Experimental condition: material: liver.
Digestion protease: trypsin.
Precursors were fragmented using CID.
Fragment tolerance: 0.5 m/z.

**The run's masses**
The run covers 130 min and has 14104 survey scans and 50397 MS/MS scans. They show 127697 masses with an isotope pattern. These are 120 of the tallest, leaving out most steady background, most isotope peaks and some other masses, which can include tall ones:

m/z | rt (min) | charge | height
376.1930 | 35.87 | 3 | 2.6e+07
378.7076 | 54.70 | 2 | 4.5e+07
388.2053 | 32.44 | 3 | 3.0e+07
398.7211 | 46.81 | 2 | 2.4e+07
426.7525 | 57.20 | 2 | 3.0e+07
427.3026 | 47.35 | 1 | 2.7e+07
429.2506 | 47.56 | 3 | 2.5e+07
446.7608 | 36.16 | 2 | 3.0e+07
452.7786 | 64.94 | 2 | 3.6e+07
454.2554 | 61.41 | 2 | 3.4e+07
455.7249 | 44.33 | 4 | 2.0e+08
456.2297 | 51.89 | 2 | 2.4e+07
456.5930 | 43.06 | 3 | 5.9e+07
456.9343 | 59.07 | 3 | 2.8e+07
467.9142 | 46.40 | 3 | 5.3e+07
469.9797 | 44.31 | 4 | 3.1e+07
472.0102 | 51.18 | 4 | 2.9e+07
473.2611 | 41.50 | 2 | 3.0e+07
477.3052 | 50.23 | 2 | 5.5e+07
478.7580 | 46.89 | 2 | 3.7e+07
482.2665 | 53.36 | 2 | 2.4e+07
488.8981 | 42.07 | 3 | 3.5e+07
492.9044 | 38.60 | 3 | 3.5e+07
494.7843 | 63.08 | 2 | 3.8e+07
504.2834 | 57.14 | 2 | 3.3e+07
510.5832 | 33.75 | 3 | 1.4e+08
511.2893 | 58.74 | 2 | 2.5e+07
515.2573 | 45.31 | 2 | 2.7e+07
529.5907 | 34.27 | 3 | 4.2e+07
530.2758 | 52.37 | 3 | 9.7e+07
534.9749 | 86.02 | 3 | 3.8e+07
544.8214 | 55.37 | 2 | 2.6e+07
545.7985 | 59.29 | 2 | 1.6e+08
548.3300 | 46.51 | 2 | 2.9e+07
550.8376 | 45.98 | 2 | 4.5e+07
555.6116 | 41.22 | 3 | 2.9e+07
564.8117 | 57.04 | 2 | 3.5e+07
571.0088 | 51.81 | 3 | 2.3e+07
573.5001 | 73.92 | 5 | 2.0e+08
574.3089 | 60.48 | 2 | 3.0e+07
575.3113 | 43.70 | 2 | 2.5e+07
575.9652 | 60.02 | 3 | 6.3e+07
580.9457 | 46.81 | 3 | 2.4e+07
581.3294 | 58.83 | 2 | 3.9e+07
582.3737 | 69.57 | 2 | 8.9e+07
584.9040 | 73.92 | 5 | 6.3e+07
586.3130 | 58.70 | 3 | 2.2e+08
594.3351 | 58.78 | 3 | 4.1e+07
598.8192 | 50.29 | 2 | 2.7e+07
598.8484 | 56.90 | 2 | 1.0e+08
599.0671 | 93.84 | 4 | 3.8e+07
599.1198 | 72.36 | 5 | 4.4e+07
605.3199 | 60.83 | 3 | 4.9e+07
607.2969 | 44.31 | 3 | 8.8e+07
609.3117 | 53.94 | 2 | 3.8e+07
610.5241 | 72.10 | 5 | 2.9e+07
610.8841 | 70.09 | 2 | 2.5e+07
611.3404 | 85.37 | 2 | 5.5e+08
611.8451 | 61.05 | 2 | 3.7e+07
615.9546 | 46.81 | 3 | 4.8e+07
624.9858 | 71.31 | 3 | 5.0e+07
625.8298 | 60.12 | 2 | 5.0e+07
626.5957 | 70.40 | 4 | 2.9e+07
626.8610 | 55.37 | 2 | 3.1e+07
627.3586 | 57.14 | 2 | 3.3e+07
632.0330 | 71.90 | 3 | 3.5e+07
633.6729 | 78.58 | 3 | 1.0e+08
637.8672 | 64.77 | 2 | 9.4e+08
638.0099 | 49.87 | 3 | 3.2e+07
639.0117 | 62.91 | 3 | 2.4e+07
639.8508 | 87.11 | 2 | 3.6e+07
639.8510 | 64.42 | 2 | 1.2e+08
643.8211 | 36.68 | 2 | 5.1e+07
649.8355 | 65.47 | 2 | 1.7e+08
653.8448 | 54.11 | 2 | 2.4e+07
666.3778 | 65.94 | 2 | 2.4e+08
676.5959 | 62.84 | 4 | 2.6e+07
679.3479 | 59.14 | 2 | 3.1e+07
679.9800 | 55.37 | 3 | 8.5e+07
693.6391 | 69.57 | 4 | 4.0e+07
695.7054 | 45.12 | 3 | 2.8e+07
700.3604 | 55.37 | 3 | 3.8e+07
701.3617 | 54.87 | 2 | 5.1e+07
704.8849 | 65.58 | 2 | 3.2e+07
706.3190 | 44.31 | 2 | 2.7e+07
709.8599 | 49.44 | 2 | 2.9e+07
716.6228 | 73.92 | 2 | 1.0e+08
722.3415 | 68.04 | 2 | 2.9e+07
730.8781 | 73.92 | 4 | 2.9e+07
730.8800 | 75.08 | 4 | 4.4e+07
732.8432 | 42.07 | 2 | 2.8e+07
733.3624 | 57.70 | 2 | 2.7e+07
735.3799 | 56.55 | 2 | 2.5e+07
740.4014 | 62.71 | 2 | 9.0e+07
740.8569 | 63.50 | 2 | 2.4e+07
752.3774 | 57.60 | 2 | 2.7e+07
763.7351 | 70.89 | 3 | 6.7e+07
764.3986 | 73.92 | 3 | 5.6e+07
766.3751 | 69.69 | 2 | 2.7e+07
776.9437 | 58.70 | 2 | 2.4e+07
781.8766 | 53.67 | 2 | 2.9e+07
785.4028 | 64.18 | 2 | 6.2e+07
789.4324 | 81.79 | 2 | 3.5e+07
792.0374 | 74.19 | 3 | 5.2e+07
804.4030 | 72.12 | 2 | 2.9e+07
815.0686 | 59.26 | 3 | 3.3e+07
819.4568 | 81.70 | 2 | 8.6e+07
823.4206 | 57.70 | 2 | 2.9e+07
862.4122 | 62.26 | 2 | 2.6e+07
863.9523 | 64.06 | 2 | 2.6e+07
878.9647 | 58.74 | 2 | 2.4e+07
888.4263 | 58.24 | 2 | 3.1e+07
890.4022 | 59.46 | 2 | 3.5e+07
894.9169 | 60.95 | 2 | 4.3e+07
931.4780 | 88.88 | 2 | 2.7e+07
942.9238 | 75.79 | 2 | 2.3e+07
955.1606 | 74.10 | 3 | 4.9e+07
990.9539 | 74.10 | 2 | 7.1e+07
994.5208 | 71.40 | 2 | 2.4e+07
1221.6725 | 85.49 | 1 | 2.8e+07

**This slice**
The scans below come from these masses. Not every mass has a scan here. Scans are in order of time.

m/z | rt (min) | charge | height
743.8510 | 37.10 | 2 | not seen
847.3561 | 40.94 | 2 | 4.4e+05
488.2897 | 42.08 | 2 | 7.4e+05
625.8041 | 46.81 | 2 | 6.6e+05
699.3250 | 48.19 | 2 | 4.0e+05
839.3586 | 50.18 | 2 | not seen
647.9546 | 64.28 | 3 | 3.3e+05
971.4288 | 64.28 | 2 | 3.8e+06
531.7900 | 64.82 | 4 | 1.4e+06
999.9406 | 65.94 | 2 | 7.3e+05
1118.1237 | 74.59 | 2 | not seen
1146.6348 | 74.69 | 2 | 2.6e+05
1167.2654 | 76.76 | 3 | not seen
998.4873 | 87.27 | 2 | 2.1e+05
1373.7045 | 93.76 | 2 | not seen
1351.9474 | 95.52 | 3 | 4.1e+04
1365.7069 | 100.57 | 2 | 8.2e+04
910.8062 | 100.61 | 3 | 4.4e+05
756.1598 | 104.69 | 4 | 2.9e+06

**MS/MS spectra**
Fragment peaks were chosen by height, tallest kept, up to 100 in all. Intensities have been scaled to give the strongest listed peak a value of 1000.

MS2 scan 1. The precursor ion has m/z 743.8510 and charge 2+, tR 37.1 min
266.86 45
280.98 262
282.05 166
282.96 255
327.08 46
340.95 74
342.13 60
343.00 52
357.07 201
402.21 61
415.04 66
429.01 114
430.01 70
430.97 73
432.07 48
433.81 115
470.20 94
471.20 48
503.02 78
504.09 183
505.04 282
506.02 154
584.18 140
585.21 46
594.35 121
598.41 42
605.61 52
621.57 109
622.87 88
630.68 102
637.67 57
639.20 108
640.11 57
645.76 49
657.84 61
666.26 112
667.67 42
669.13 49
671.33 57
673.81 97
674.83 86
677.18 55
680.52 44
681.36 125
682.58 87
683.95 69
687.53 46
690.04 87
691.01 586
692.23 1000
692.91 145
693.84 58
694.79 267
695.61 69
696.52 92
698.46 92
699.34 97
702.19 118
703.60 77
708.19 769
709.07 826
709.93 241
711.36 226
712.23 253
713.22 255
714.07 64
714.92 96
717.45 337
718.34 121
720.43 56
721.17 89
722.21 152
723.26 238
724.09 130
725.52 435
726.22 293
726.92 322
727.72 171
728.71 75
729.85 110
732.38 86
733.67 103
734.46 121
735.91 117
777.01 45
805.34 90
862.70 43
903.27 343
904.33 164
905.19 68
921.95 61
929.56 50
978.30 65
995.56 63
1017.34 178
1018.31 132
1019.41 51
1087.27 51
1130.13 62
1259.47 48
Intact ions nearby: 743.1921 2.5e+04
Putative peptide: no confident match

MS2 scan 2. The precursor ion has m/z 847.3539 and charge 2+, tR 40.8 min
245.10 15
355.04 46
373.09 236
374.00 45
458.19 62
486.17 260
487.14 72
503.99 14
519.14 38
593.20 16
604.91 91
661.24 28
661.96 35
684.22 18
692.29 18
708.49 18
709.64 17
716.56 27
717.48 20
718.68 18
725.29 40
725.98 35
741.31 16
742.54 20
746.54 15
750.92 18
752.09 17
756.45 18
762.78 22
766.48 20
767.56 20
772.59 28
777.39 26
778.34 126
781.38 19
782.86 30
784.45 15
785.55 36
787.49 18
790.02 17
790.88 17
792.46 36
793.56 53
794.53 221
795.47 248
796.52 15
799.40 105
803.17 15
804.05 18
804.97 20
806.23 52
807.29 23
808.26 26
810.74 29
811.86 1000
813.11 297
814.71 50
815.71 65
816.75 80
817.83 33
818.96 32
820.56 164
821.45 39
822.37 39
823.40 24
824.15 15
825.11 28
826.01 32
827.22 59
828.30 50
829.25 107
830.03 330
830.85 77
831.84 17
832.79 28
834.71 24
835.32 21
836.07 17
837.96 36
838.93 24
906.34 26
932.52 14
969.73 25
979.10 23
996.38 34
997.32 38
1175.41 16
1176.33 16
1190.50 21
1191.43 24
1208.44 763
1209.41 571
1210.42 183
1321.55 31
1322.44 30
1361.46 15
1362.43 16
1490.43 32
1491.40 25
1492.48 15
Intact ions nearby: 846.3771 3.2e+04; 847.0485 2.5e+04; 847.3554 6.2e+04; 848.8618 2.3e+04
Putative peptide: DEQIPDGM(ox)C(cam)IDAEGK, 99%
Labelled peaks:
355.04  b3-H2O+
373.09  b3+
374.00  b3+ 13C
458.19  a4+
486.17  b4+
487.14  b4+ 13C
519.14  y5+
604.91  y11++
661.24  y12++
725.29  y13++
792.46  y7+
996.38  y9+
1190.50  y11-H2O+
1191.43  y11-NH3+
1208.44  y11+
1209.41  y11+ 13C
1321.55  y12+
1322.44  y12+ 13C
1490.43  b13+
1491.40  b13+ 13C

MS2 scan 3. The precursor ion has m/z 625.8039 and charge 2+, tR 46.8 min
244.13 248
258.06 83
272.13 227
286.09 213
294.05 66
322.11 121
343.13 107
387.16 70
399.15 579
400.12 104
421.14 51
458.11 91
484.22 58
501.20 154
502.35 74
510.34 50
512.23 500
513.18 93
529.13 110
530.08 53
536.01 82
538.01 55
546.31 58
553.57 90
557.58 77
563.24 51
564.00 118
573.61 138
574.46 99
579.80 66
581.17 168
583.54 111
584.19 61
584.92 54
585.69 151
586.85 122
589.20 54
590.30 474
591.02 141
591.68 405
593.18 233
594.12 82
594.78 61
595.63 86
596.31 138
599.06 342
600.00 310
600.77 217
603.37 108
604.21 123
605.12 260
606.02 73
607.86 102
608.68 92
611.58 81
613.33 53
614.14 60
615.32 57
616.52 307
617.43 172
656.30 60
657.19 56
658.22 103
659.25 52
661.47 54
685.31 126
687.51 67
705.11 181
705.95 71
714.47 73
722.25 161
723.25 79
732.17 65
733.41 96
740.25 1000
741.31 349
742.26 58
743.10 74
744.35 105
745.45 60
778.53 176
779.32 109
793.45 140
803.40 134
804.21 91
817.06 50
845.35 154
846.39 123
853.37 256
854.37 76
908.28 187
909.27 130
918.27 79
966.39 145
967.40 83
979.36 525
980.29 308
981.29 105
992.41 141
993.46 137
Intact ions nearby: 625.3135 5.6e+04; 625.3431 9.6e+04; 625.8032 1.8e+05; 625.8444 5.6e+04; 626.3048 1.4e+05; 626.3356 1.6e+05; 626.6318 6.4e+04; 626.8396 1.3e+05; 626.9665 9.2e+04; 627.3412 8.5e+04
Putative peptide: (cam)-TLADAEGDVFR, 75%
Labelled peaks:
244.13  a2+
272.13  b2+
322.11  y2+
343.13  b3+
421.14  y3+
458.11  b4+
529.13  b5+
593.18  y5+
594.12  y5+ 13C
616.52  precursor-H2O++
658.22  b6+
659.25  b6+ 13C
722.25  y6+
723.25  y6+ 13C
793.45  y7+
908.28  y8+
909.27  y8+ 13C
979.36  y9+
980.29  y9+ 13C

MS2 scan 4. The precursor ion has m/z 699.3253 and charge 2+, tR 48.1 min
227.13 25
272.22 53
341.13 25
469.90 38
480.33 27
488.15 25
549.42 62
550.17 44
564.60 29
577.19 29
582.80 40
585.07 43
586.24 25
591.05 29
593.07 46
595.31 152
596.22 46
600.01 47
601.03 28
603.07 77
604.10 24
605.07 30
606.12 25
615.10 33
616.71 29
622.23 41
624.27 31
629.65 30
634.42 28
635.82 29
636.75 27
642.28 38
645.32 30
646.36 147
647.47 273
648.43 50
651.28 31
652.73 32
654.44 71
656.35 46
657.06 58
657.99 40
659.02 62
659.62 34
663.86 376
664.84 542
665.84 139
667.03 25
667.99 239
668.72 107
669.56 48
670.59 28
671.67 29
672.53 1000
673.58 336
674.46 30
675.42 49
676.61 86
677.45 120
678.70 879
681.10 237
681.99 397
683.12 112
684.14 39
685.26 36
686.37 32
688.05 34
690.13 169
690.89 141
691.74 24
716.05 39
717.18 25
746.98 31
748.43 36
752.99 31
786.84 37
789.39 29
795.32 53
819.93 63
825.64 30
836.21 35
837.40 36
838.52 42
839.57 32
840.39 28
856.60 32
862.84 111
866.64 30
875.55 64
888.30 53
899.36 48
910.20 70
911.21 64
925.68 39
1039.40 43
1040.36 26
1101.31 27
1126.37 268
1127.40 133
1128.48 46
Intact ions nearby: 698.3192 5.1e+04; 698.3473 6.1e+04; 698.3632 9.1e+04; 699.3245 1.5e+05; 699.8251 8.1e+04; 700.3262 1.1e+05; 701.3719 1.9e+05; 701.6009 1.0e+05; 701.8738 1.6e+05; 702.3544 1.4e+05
Putative peptide: (cam)-LTSEDLSDDAFK, 70%
Labelled peaks:
488.15  b4+
585.07  b5-H2O+
595.31  y5+
596.22  y5+ 13C
603.07  b5+
604.10  b5+ 13C
681.99  y6+
683.12  y6+ 13C
690.13  precursor-H2O++
716.05  b6+
795.32  y7+
910.20  y8+
1126.37  y10+
1127.40  y10+ 13C

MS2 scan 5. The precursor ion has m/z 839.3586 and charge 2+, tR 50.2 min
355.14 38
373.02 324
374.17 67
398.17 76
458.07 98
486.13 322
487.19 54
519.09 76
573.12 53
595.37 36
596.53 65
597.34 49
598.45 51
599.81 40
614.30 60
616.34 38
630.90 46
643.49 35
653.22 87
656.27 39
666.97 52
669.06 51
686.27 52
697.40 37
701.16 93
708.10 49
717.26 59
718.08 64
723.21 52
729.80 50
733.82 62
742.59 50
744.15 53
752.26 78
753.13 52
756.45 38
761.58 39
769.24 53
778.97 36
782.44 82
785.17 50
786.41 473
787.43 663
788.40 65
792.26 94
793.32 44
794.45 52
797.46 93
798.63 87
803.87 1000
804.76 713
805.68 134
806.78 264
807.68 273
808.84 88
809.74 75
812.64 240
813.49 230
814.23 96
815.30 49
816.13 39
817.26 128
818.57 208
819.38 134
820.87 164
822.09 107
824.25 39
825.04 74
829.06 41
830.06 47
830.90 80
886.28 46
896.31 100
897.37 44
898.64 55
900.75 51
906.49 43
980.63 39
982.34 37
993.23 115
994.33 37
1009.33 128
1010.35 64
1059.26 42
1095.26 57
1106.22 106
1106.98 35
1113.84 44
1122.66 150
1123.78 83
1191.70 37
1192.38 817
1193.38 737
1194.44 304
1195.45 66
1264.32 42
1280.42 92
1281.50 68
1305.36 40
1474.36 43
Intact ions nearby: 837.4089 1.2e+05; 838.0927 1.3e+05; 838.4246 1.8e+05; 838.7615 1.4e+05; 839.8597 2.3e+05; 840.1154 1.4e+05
Against scan 2, the neutral mass is about 15.99 Da lighter. The peaks in common include that scan's b3+, b4+, y5+ and y7+. Moved by the same mass, divided by the ion's charge: that scan's b13+ to 1474.36, y11+ to 1192.38, y12+ to 1305.36, y12++ to 653.22.
Putative peptide: DEQIPDGMC(cam)IDAEGK, 90%
Labelled peaks:
355.14  b3-H2O+
373.02  b3+
374.17  b3+ 13C
458.07  a4+
486.13  b4+
487.19  b4+ 13C
519.09  y5+
614.30  y6-H2O+
653.22  y12++
792.26  y7+
793.32  y7+ 13C
886.28  b8+
1095.26  y10+
1192.38  y11+
1193.38  y11+ 13C
1305.36  y12+
1474.36  b13+

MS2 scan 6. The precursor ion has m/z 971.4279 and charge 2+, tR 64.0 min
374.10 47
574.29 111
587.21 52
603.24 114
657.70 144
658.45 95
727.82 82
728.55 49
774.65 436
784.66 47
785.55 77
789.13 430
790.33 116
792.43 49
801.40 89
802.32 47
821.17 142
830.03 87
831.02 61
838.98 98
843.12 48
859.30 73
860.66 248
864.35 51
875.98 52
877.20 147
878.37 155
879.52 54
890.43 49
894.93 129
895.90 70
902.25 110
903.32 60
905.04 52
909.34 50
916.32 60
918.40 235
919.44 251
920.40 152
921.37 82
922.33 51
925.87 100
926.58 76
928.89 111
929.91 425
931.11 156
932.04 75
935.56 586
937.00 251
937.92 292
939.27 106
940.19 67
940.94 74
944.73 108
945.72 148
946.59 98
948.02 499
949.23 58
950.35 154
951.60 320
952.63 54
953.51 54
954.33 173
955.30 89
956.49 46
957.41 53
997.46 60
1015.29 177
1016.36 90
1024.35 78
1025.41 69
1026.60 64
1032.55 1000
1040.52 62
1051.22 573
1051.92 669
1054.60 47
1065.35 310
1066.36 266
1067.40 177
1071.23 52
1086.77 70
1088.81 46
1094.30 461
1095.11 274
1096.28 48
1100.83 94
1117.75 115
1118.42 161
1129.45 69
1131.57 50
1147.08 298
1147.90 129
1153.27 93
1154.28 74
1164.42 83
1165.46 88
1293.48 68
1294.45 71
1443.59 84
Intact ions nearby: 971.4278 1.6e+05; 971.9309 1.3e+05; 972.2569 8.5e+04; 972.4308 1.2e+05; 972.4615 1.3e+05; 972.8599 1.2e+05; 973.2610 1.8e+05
Putative peptide: FQDEEEVFEWNNEVK, 90%
Labelled peaks:
374.10  b3-NH3+
603.24  y5+
789.13  y6+
859.30  b7-H2O+
877.20  b7+
918.40  y7+
1024.35  b8+
1065.35  y8+
1066.36  y8+ 13C
1153.27  b9+
1154.28  b9+ 13C
1164.42  y9+
1293.48  y10+

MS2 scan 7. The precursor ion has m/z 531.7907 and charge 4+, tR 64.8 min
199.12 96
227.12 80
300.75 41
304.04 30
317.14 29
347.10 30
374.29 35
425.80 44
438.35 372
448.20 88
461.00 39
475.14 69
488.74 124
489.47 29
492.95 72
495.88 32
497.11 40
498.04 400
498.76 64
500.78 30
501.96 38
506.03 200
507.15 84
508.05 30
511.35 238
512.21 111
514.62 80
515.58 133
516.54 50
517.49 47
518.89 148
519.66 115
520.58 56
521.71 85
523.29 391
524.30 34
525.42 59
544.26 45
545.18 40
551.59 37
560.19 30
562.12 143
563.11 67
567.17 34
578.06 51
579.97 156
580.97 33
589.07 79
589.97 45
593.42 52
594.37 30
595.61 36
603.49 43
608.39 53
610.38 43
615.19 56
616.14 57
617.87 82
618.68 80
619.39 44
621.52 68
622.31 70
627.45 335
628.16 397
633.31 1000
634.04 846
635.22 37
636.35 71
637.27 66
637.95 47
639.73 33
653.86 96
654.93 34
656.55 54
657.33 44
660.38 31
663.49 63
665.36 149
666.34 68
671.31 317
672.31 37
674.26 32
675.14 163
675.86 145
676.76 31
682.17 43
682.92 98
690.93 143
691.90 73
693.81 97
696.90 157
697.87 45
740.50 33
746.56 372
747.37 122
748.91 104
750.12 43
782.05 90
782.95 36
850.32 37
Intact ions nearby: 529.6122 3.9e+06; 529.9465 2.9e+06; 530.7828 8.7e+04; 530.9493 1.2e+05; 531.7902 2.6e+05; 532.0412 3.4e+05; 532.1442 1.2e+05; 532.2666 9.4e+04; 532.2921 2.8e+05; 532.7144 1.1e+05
Putative peptide: LLNRMFDRIFGQANTSLK, 99%
Labelled peaks:
199.12  a2+
227.12  b2+
347.10  y3+
448.20  y4+
497.11  b4+
498.04  b12+++
521.71  b13+++
562.12  y5+
563.11  y5+ 13C
617.87  y11++
628.16  b5+
633.31  y6+
653.86  b10++
671.31  y17+++
675.14  y12++
746.56  b12++
748.91  y13++
782.05  b13++

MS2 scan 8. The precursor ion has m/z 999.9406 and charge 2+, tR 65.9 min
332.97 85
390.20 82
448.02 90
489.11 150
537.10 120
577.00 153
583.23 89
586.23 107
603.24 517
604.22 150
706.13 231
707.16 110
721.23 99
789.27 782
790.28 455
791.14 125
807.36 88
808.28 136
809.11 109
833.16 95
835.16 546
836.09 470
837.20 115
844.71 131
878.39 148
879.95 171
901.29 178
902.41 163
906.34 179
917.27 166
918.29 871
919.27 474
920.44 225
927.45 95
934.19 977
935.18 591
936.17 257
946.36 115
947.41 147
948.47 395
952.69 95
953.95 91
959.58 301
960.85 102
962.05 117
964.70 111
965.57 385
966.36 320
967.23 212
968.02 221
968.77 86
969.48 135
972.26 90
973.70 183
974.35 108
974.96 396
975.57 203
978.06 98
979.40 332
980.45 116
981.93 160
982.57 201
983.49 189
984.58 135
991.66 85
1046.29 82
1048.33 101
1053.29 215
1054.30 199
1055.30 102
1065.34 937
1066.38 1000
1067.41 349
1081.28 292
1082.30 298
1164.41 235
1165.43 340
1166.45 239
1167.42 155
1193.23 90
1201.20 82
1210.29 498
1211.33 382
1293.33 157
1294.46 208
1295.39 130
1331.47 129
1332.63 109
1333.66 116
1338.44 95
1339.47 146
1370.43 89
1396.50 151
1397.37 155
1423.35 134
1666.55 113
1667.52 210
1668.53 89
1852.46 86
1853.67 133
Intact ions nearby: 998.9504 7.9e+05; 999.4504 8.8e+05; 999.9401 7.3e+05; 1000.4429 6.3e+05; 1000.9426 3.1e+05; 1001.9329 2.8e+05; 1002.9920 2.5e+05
Relative to scan 6, this peptide measures about 57.03 Da heavier. Recurring here: that scan's y5+, y6+, y7+, y8+, y9+ and y10+. Shifted by that mass: that scan's b7+ to 934.19, b8+ to 1081.28, b9+ to 1210.29.
Putative peptide: (cam)-FQDEEEVFEWNNEVK, 75%
Labelled peaks:
332.97  b2+
448.02  b3+
489.11  y4+
577.00  b4+
603.24  y5+
604.22  y5+ 13C
706.13  b5+
707.16  b5+ 13C
789.27  y6+
790.28  y6+ 13C
835.16  b6+
901.29  y7-NH3+
917.27  b7-NH3+
918.29  y7+
919.27  y7+ 13C
934.19  b7+
935.18  b7+ 13C
1048.33  y8-NH3+
1053.29  a8+
1065.34  y8+
1081.28  b8+
1164.41  y9+
1193.23  b9-NH3+
1210.29  b9+
1211.33  b9+ 13C
1293.33  y10+
1396.50  b10+
1397.37  b10+ 13C
1666.55  y13+

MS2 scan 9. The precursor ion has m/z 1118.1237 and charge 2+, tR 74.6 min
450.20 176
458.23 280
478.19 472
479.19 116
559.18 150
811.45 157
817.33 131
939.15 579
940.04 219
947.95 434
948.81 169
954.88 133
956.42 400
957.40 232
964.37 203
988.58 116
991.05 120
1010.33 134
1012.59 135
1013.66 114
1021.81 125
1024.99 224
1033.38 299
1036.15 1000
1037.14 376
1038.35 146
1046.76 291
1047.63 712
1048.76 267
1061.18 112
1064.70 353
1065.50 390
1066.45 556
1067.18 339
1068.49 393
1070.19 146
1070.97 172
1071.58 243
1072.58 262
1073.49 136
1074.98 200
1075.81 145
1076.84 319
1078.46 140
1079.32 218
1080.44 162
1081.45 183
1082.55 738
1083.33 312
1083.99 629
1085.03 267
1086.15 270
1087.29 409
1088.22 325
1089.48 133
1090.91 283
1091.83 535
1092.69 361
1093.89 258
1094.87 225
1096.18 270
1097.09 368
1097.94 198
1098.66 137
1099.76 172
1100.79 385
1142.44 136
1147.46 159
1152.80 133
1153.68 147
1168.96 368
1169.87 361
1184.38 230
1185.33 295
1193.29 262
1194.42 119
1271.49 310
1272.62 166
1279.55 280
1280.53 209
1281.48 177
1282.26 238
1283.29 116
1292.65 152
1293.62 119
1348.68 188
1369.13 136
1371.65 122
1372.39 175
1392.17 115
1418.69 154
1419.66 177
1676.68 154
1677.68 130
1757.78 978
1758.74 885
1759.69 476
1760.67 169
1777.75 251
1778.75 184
Putative peptide: GIAVHPELFSIDNGLLTPTLK, 99%
Labelled peaks:
450.20  a5+
458.23  y4+
478.19  b5+
479.19  b5+ 13C
559.18  y5+
817.33  b8+
947.95  y17++
956.42  y9+
957.40  y9+ 13C
964.37  b9+
988.58  b19++ or y18-H2O++
1071.58  y10+
1089.48  y20++
1184.38  y11+
1271.49  y12+
1272.62  y12+ 13C
1279.55  b12+
1280.53  b12+ 13C
1418.69  y13+
1676.68  b16+
1677.68  b16+ 13C
1757.78  y16+
1758.74  y16+ 13C
1777.75  b17+
1778.75  b17+ 13C

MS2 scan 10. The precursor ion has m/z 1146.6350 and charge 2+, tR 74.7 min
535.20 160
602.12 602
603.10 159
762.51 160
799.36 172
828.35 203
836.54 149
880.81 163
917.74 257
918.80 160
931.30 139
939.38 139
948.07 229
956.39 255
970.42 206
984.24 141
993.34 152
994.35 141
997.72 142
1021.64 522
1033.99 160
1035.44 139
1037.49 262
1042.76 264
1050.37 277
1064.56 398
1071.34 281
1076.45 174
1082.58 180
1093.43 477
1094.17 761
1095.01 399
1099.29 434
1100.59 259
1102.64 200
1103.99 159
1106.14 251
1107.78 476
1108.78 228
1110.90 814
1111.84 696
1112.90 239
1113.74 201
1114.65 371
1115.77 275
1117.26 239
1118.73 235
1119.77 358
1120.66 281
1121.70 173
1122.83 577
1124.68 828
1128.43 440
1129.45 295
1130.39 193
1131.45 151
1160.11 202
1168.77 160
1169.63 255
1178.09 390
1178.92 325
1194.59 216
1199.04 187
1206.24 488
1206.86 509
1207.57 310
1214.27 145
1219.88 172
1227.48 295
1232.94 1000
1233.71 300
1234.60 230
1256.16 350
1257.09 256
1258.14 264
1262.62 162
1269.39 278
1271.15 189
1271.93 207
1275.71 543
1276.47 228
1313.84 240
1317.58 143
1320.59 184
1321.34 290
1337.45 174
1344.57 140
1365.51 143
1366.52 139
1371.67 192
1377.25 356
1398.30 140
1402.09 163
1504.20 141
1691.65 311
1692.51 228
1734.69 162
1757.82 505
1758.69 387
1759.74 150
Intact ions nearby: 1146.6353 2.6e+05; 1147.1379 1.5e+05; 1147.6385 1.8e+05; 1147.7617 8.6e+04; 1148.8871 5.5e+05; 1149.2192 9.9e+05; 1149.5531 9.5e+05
Putative peptide: (cam)-GIAVHPELFSIDNGLLTPTLK, 35%
Labelled peaks:
535.20  b5+
948.07  y17++
956.39  y9+
997.72  y18++
1021.64  b9+
1757.82  y16+
1758.69  y16+ 13C

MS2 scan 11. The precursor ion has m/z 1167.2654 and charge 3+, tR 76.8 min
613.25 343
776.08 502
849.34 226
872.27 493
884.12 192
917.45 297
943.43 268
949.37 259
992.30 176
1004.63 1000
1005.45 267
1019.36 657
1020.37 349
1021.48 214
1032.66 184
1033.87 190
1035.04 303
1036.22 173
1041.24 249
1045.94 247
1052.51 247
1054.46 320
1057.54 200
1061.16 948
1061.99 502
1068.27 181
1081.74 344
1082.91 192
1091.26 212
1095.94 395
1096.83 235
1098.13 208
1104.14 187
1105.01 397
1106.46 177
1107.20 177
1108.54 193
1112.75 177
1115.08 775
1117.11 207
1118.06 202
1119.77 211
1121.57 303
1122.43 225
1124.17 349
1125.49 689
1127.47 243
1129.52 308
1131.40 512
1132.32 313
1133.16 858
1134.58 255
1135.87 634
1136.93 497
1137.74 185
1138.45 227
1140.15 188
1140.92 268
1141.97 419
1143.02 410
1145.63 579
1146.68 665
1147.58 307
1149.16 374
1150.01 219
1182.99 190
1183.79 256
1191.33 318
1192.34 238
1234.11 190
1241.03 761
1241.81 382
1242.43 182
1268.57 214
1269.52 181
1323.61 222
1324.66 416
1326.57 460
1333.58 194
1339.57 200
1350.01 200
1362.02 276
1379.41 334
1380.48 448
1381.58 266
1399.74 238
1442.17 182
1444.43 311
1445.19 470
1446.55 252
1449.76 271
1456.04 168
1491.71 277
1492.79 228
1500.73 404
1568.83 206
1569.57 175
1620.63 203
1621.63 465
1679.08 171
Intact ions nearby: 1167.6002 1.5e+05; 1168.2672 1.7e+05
Putative peptide: SFQHLLQTLNRPDSELQLSTGN(deam)GLFVNNDLK, 98%
Labelled peaks:
613.25  b5+
776.08  b13++
849.34  y7+ or y23+++
884.12  b15++
1004.63  b17++ or b27+++
1019.36  y9+
1020.37  y9+ 13C
1061.16  b18++
1081.74  y20++
1105.01  b19++
1134.58  y10+
1138.45  y30+++
1183.79  b21++
1241.03  b22++
1323.61  y24++
1326.57  b24++
1399.74  b25++
1444.43  y26++
1500.73  y27++
1569.57  y28++

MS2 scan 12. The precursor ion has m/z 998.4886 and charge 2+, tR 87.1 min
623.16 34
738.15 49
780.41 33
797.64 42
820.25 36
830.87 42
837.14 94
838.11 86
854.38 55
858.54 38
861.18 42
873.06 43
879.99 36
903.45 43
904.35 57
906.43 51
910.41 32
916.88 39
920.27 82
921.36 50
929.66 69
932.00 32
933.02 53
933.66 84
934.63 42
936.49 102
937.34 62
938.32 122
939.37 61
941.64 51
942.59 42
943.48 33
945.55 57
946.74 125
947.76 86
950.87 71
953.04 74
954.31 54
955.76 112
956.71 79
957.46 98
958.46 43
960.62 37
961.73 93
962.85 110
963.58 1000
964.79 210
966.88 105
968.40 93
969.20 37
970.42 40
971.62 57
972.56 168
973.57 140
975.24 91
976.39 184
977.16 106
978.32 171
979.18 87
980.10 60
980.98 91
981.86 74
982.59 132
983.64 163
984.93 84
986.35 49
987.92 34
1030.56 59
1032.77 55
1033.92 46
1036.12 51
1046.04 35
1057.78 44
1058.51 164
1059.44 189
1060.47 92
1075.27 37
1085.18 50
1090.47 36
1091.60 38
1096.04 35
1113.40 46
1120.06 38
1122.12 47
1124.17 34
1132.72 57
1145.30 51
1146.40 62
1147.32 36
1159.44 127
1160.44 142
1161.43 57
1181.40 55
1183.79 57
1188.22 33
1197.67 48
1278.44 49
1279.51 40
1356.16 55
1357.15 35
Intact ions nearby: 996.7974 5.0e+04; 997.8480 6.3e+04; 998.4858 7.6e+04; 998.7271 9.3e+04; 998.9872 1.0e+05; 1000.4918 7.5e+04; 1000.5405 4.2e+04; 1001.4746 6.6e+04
Putative peptide: (cam)-DYTGEDVTPENFLAVLR, 40%
Labelled peaks:
623.16  b5+
738.15  b6+
837.14  b7+
920.27  b8-H2O+
921.36  b8-H2O+ 13C
938.32  b8+
939.37  b8+ 13C
1058.51  y9+
1146.40  b10-H2O+
1147.32  b10-H2O+ 13C
1159.44  y10+
1278.44  b11+
1279.51  b11+ 13C

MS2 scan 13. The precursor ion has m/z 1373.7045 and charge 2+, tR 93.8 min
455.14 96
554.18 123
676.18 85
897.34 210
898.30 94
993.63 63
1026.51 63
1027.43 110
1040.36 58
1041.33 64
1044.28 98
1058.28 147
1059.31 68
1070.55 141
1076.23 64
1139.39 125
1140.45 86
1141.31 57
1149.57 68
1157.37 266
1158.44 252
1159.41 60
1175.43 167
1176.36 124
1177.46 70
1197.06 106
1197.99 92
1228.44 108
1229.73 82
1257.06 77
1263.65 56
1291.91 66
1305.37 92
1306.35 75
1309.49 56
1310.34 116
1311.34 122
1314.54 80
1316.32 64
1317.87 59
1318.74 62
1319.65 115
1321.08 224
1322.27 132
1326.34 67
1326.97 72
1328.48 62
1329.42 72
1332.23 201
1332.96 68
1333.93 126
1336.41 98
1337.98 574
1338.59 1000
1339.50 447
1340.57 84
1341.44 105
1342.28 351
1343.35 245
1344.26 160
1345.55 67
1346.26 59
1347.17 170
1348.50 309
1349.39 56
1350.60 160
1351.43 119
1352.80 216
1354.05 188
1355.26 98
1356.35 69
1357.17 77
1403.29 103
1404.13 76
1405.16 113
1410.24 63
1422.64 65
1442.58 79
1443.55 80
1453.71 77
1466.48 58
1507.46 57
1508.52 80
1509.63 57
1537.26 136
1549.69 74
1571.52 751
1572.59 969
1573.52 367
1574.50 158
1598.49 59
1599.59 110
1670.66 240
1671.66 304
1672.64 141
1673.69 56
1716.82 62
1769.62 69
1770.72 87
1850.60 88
Putative peptide: SFGTTISPWVVPMDALM(ox)PFVVPNPK, 99%
Labelled peaks:
455.14  y4+
554.18  y5+
676.18  b7-H2O+
897.34  y8+
898.30  y8+ 13C
1027.43  y9-NH3+ or y18++
1044.28  y9+
1058.28  b10-H2O+
1070.55  y19++
1076.23  b10+
1139.39  y10-H2O+
1157.37  b11-H2O+ or y10+
1175.43  b11+
1176.36  b11+ 13C
1228.44  y11+
1321.08  y24-H2O++
1571.52  y14+
1670.66  y15+
1671.66  y15+ 13C
1769.62  y16+
1770.72  y16+ 13C

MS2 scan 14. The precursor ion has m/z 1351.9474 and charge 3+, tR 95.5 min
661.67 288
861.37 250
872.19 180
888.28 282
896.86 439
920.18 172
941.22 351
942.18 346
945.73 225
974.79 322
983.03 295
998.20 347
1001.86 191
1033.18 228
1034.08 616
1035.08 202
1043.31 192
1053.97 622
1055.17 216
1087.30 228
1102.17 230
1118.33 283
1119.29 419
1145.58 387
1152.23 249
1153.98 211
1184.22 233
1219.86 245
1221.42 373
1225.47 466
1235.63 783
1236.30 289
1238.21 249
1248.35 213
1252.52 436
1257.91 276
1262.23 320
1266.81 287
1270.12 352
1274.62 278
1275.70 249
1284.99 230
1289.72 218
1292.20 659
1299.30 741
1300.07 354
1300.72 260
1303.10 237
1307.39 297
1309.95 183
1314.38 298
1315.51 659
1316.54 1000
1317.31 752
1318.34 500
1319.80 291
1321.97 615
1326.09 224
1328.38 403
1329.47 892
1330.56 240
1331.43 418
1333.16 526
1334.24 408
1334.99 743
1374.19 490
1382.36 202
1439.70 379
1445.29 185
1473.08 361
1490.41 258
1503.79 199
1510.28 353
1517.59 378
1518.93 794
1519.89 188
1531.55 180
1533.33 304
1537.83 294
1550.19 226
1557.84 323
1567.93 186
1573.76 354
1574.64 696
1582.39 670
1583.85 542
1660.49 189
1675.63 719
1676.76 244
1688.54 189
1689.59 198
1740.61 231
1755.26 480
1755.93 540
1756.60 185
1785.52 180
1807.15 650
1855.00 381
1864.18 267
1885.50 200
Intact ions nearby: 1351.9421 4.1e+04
Putative peptide: LDVDTC(cam)WQC(cam)LEYYAGLAASM(ox)AGEHIQLPGGSFGYTR with an M+1 precursor, 75%
Labelled peaks:
941.22  y9+
998.20  y19++
1153.98  y23++
1235.63  y24++
1582.39  y29++
1583.85  b12+
1675.63  y30++
1755.26  y31++

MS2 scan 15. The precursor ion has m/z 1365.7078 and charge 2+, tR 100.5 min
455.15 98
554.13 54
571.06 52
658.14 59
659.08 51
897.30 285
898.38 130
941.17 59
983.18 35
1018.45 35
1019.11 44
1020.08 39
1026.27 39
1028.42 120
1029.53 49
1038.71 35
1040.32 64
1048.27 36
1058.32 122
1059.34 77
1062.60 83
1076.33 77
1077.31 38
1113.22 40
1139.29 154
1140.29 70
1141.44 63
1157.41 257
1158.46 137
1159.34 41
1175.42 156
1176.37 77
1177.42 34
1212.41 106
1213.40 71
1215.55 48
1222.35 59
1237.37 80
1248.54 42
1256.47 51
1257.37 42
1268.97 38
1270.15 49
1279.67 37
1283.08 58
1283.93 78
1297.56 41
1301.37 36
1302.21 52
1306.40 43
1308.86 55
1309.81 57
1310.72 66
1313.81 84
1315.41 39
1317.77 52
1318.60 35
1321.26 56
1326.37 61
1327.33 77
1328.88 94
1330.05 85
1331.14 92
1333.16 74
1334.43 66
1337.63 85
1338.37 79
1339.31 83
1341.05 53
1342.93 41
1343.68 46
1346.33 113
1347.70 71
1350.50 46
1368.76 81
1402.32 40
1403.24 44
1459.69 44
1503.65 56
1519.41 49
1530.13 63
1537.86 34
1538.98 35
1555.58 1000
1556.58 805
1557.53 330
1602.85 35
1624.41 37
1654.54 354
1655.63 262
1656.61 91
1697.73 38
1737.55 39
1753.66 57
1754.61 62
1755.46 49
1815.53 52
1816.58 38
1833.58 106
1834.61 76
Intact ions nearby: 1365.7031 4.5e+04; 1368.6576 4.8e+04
Compared with scan 13, the neutral mass is about 15.99 Da lighter. The peaks in common include that scan's b10+, b11+, y4+, y5+ and y8+. Moved by the same mass: scan 13's y9+ to 1028.42, y11+ to 1212.41, y14+ to 1555.58, y15+ to 1654.54, y16+ to 1753.66.
Putative peptide: SFGTTISPWVVPMDALMPFVVPNPK, 99%
Labelled peaks:
455.15  y4+
554.13  y5+
897.30  y8+
898.38  y8+ 13C
1028.42  y9+
1029.53  y9+ 13C
1048.27  a10+
1058.32  b10-H2O+
1059.34  b10-H2O+ 13C
1062.60  y19++
1076.33  b10+
1077.31  b10+ 13C
1157.41  b11-H2O+
1158.46  b11-H2O+ 13C
1175.42  b11+
1176.37  b11+ 13C
1212.41  y11+
1213.40  y11+ 13C
1555.58  y14+
1556.58  y14+ 13C
1654.54  y15+
1655.63  y15+ 13C
1753.66  y16+
1754.61  y16+ 13C
1833.58  b17+
1834.61  b17+ 13C

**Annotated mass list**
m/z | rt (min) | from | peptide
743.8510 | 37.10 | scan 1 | unknown
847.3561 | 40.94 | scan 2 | DEQIPDGM(ox)C(cam)IDAEGK
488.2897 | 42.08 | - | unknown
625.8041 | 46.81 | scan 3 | (cam)-TLADAEGDVFR (uncertain)
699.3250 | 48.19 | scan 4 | (cam)-LTSEDLSDDAFK (uncertain)
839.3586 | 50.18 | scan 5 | DEQIPDGMC(cam)IDAEGK
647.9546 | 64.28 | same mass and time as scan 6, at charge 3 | FQDEEEVFEWNNEVK
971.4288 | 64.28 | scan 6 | FQDEEEVFEWNNEVK
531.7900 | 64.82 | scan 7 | LLNRMFDRIFGQANTSLK
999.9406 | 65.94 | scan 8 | (cam)-FQDEEEVFEWNNEVK (uncertain)
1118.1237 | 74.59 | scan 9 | GIAVHPELFSIDNGLLTPTLK
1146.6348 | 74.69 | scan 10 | (cam)-GIAVHPELFSIDNGLLTPTLK (only a guess)
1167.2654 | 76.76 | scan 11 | SFQHLLQTLNRPDSELQLSTGN(deam)GLFVNNDLK
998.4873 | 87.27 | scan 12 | (cam)-DYTGEDVTPENFLAVLR (only a guess)
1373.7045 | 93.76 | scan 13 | SFGTTISPWVVPMDALM(ox)PFVVPNPK
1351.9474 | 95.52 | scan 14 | LDVDTC(cam)WQC(cam)LEYYAGLAASM(ox)AGEHIQLPGGSFGYTR with an M+1 precursor (uncertain)
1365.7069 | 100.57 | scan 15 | SFGTTISPWVVPMDALMPFVVPNPK
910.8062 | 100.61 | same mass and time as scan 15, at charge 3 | SFGTTISPWVVPMDALMPFVVPNPK
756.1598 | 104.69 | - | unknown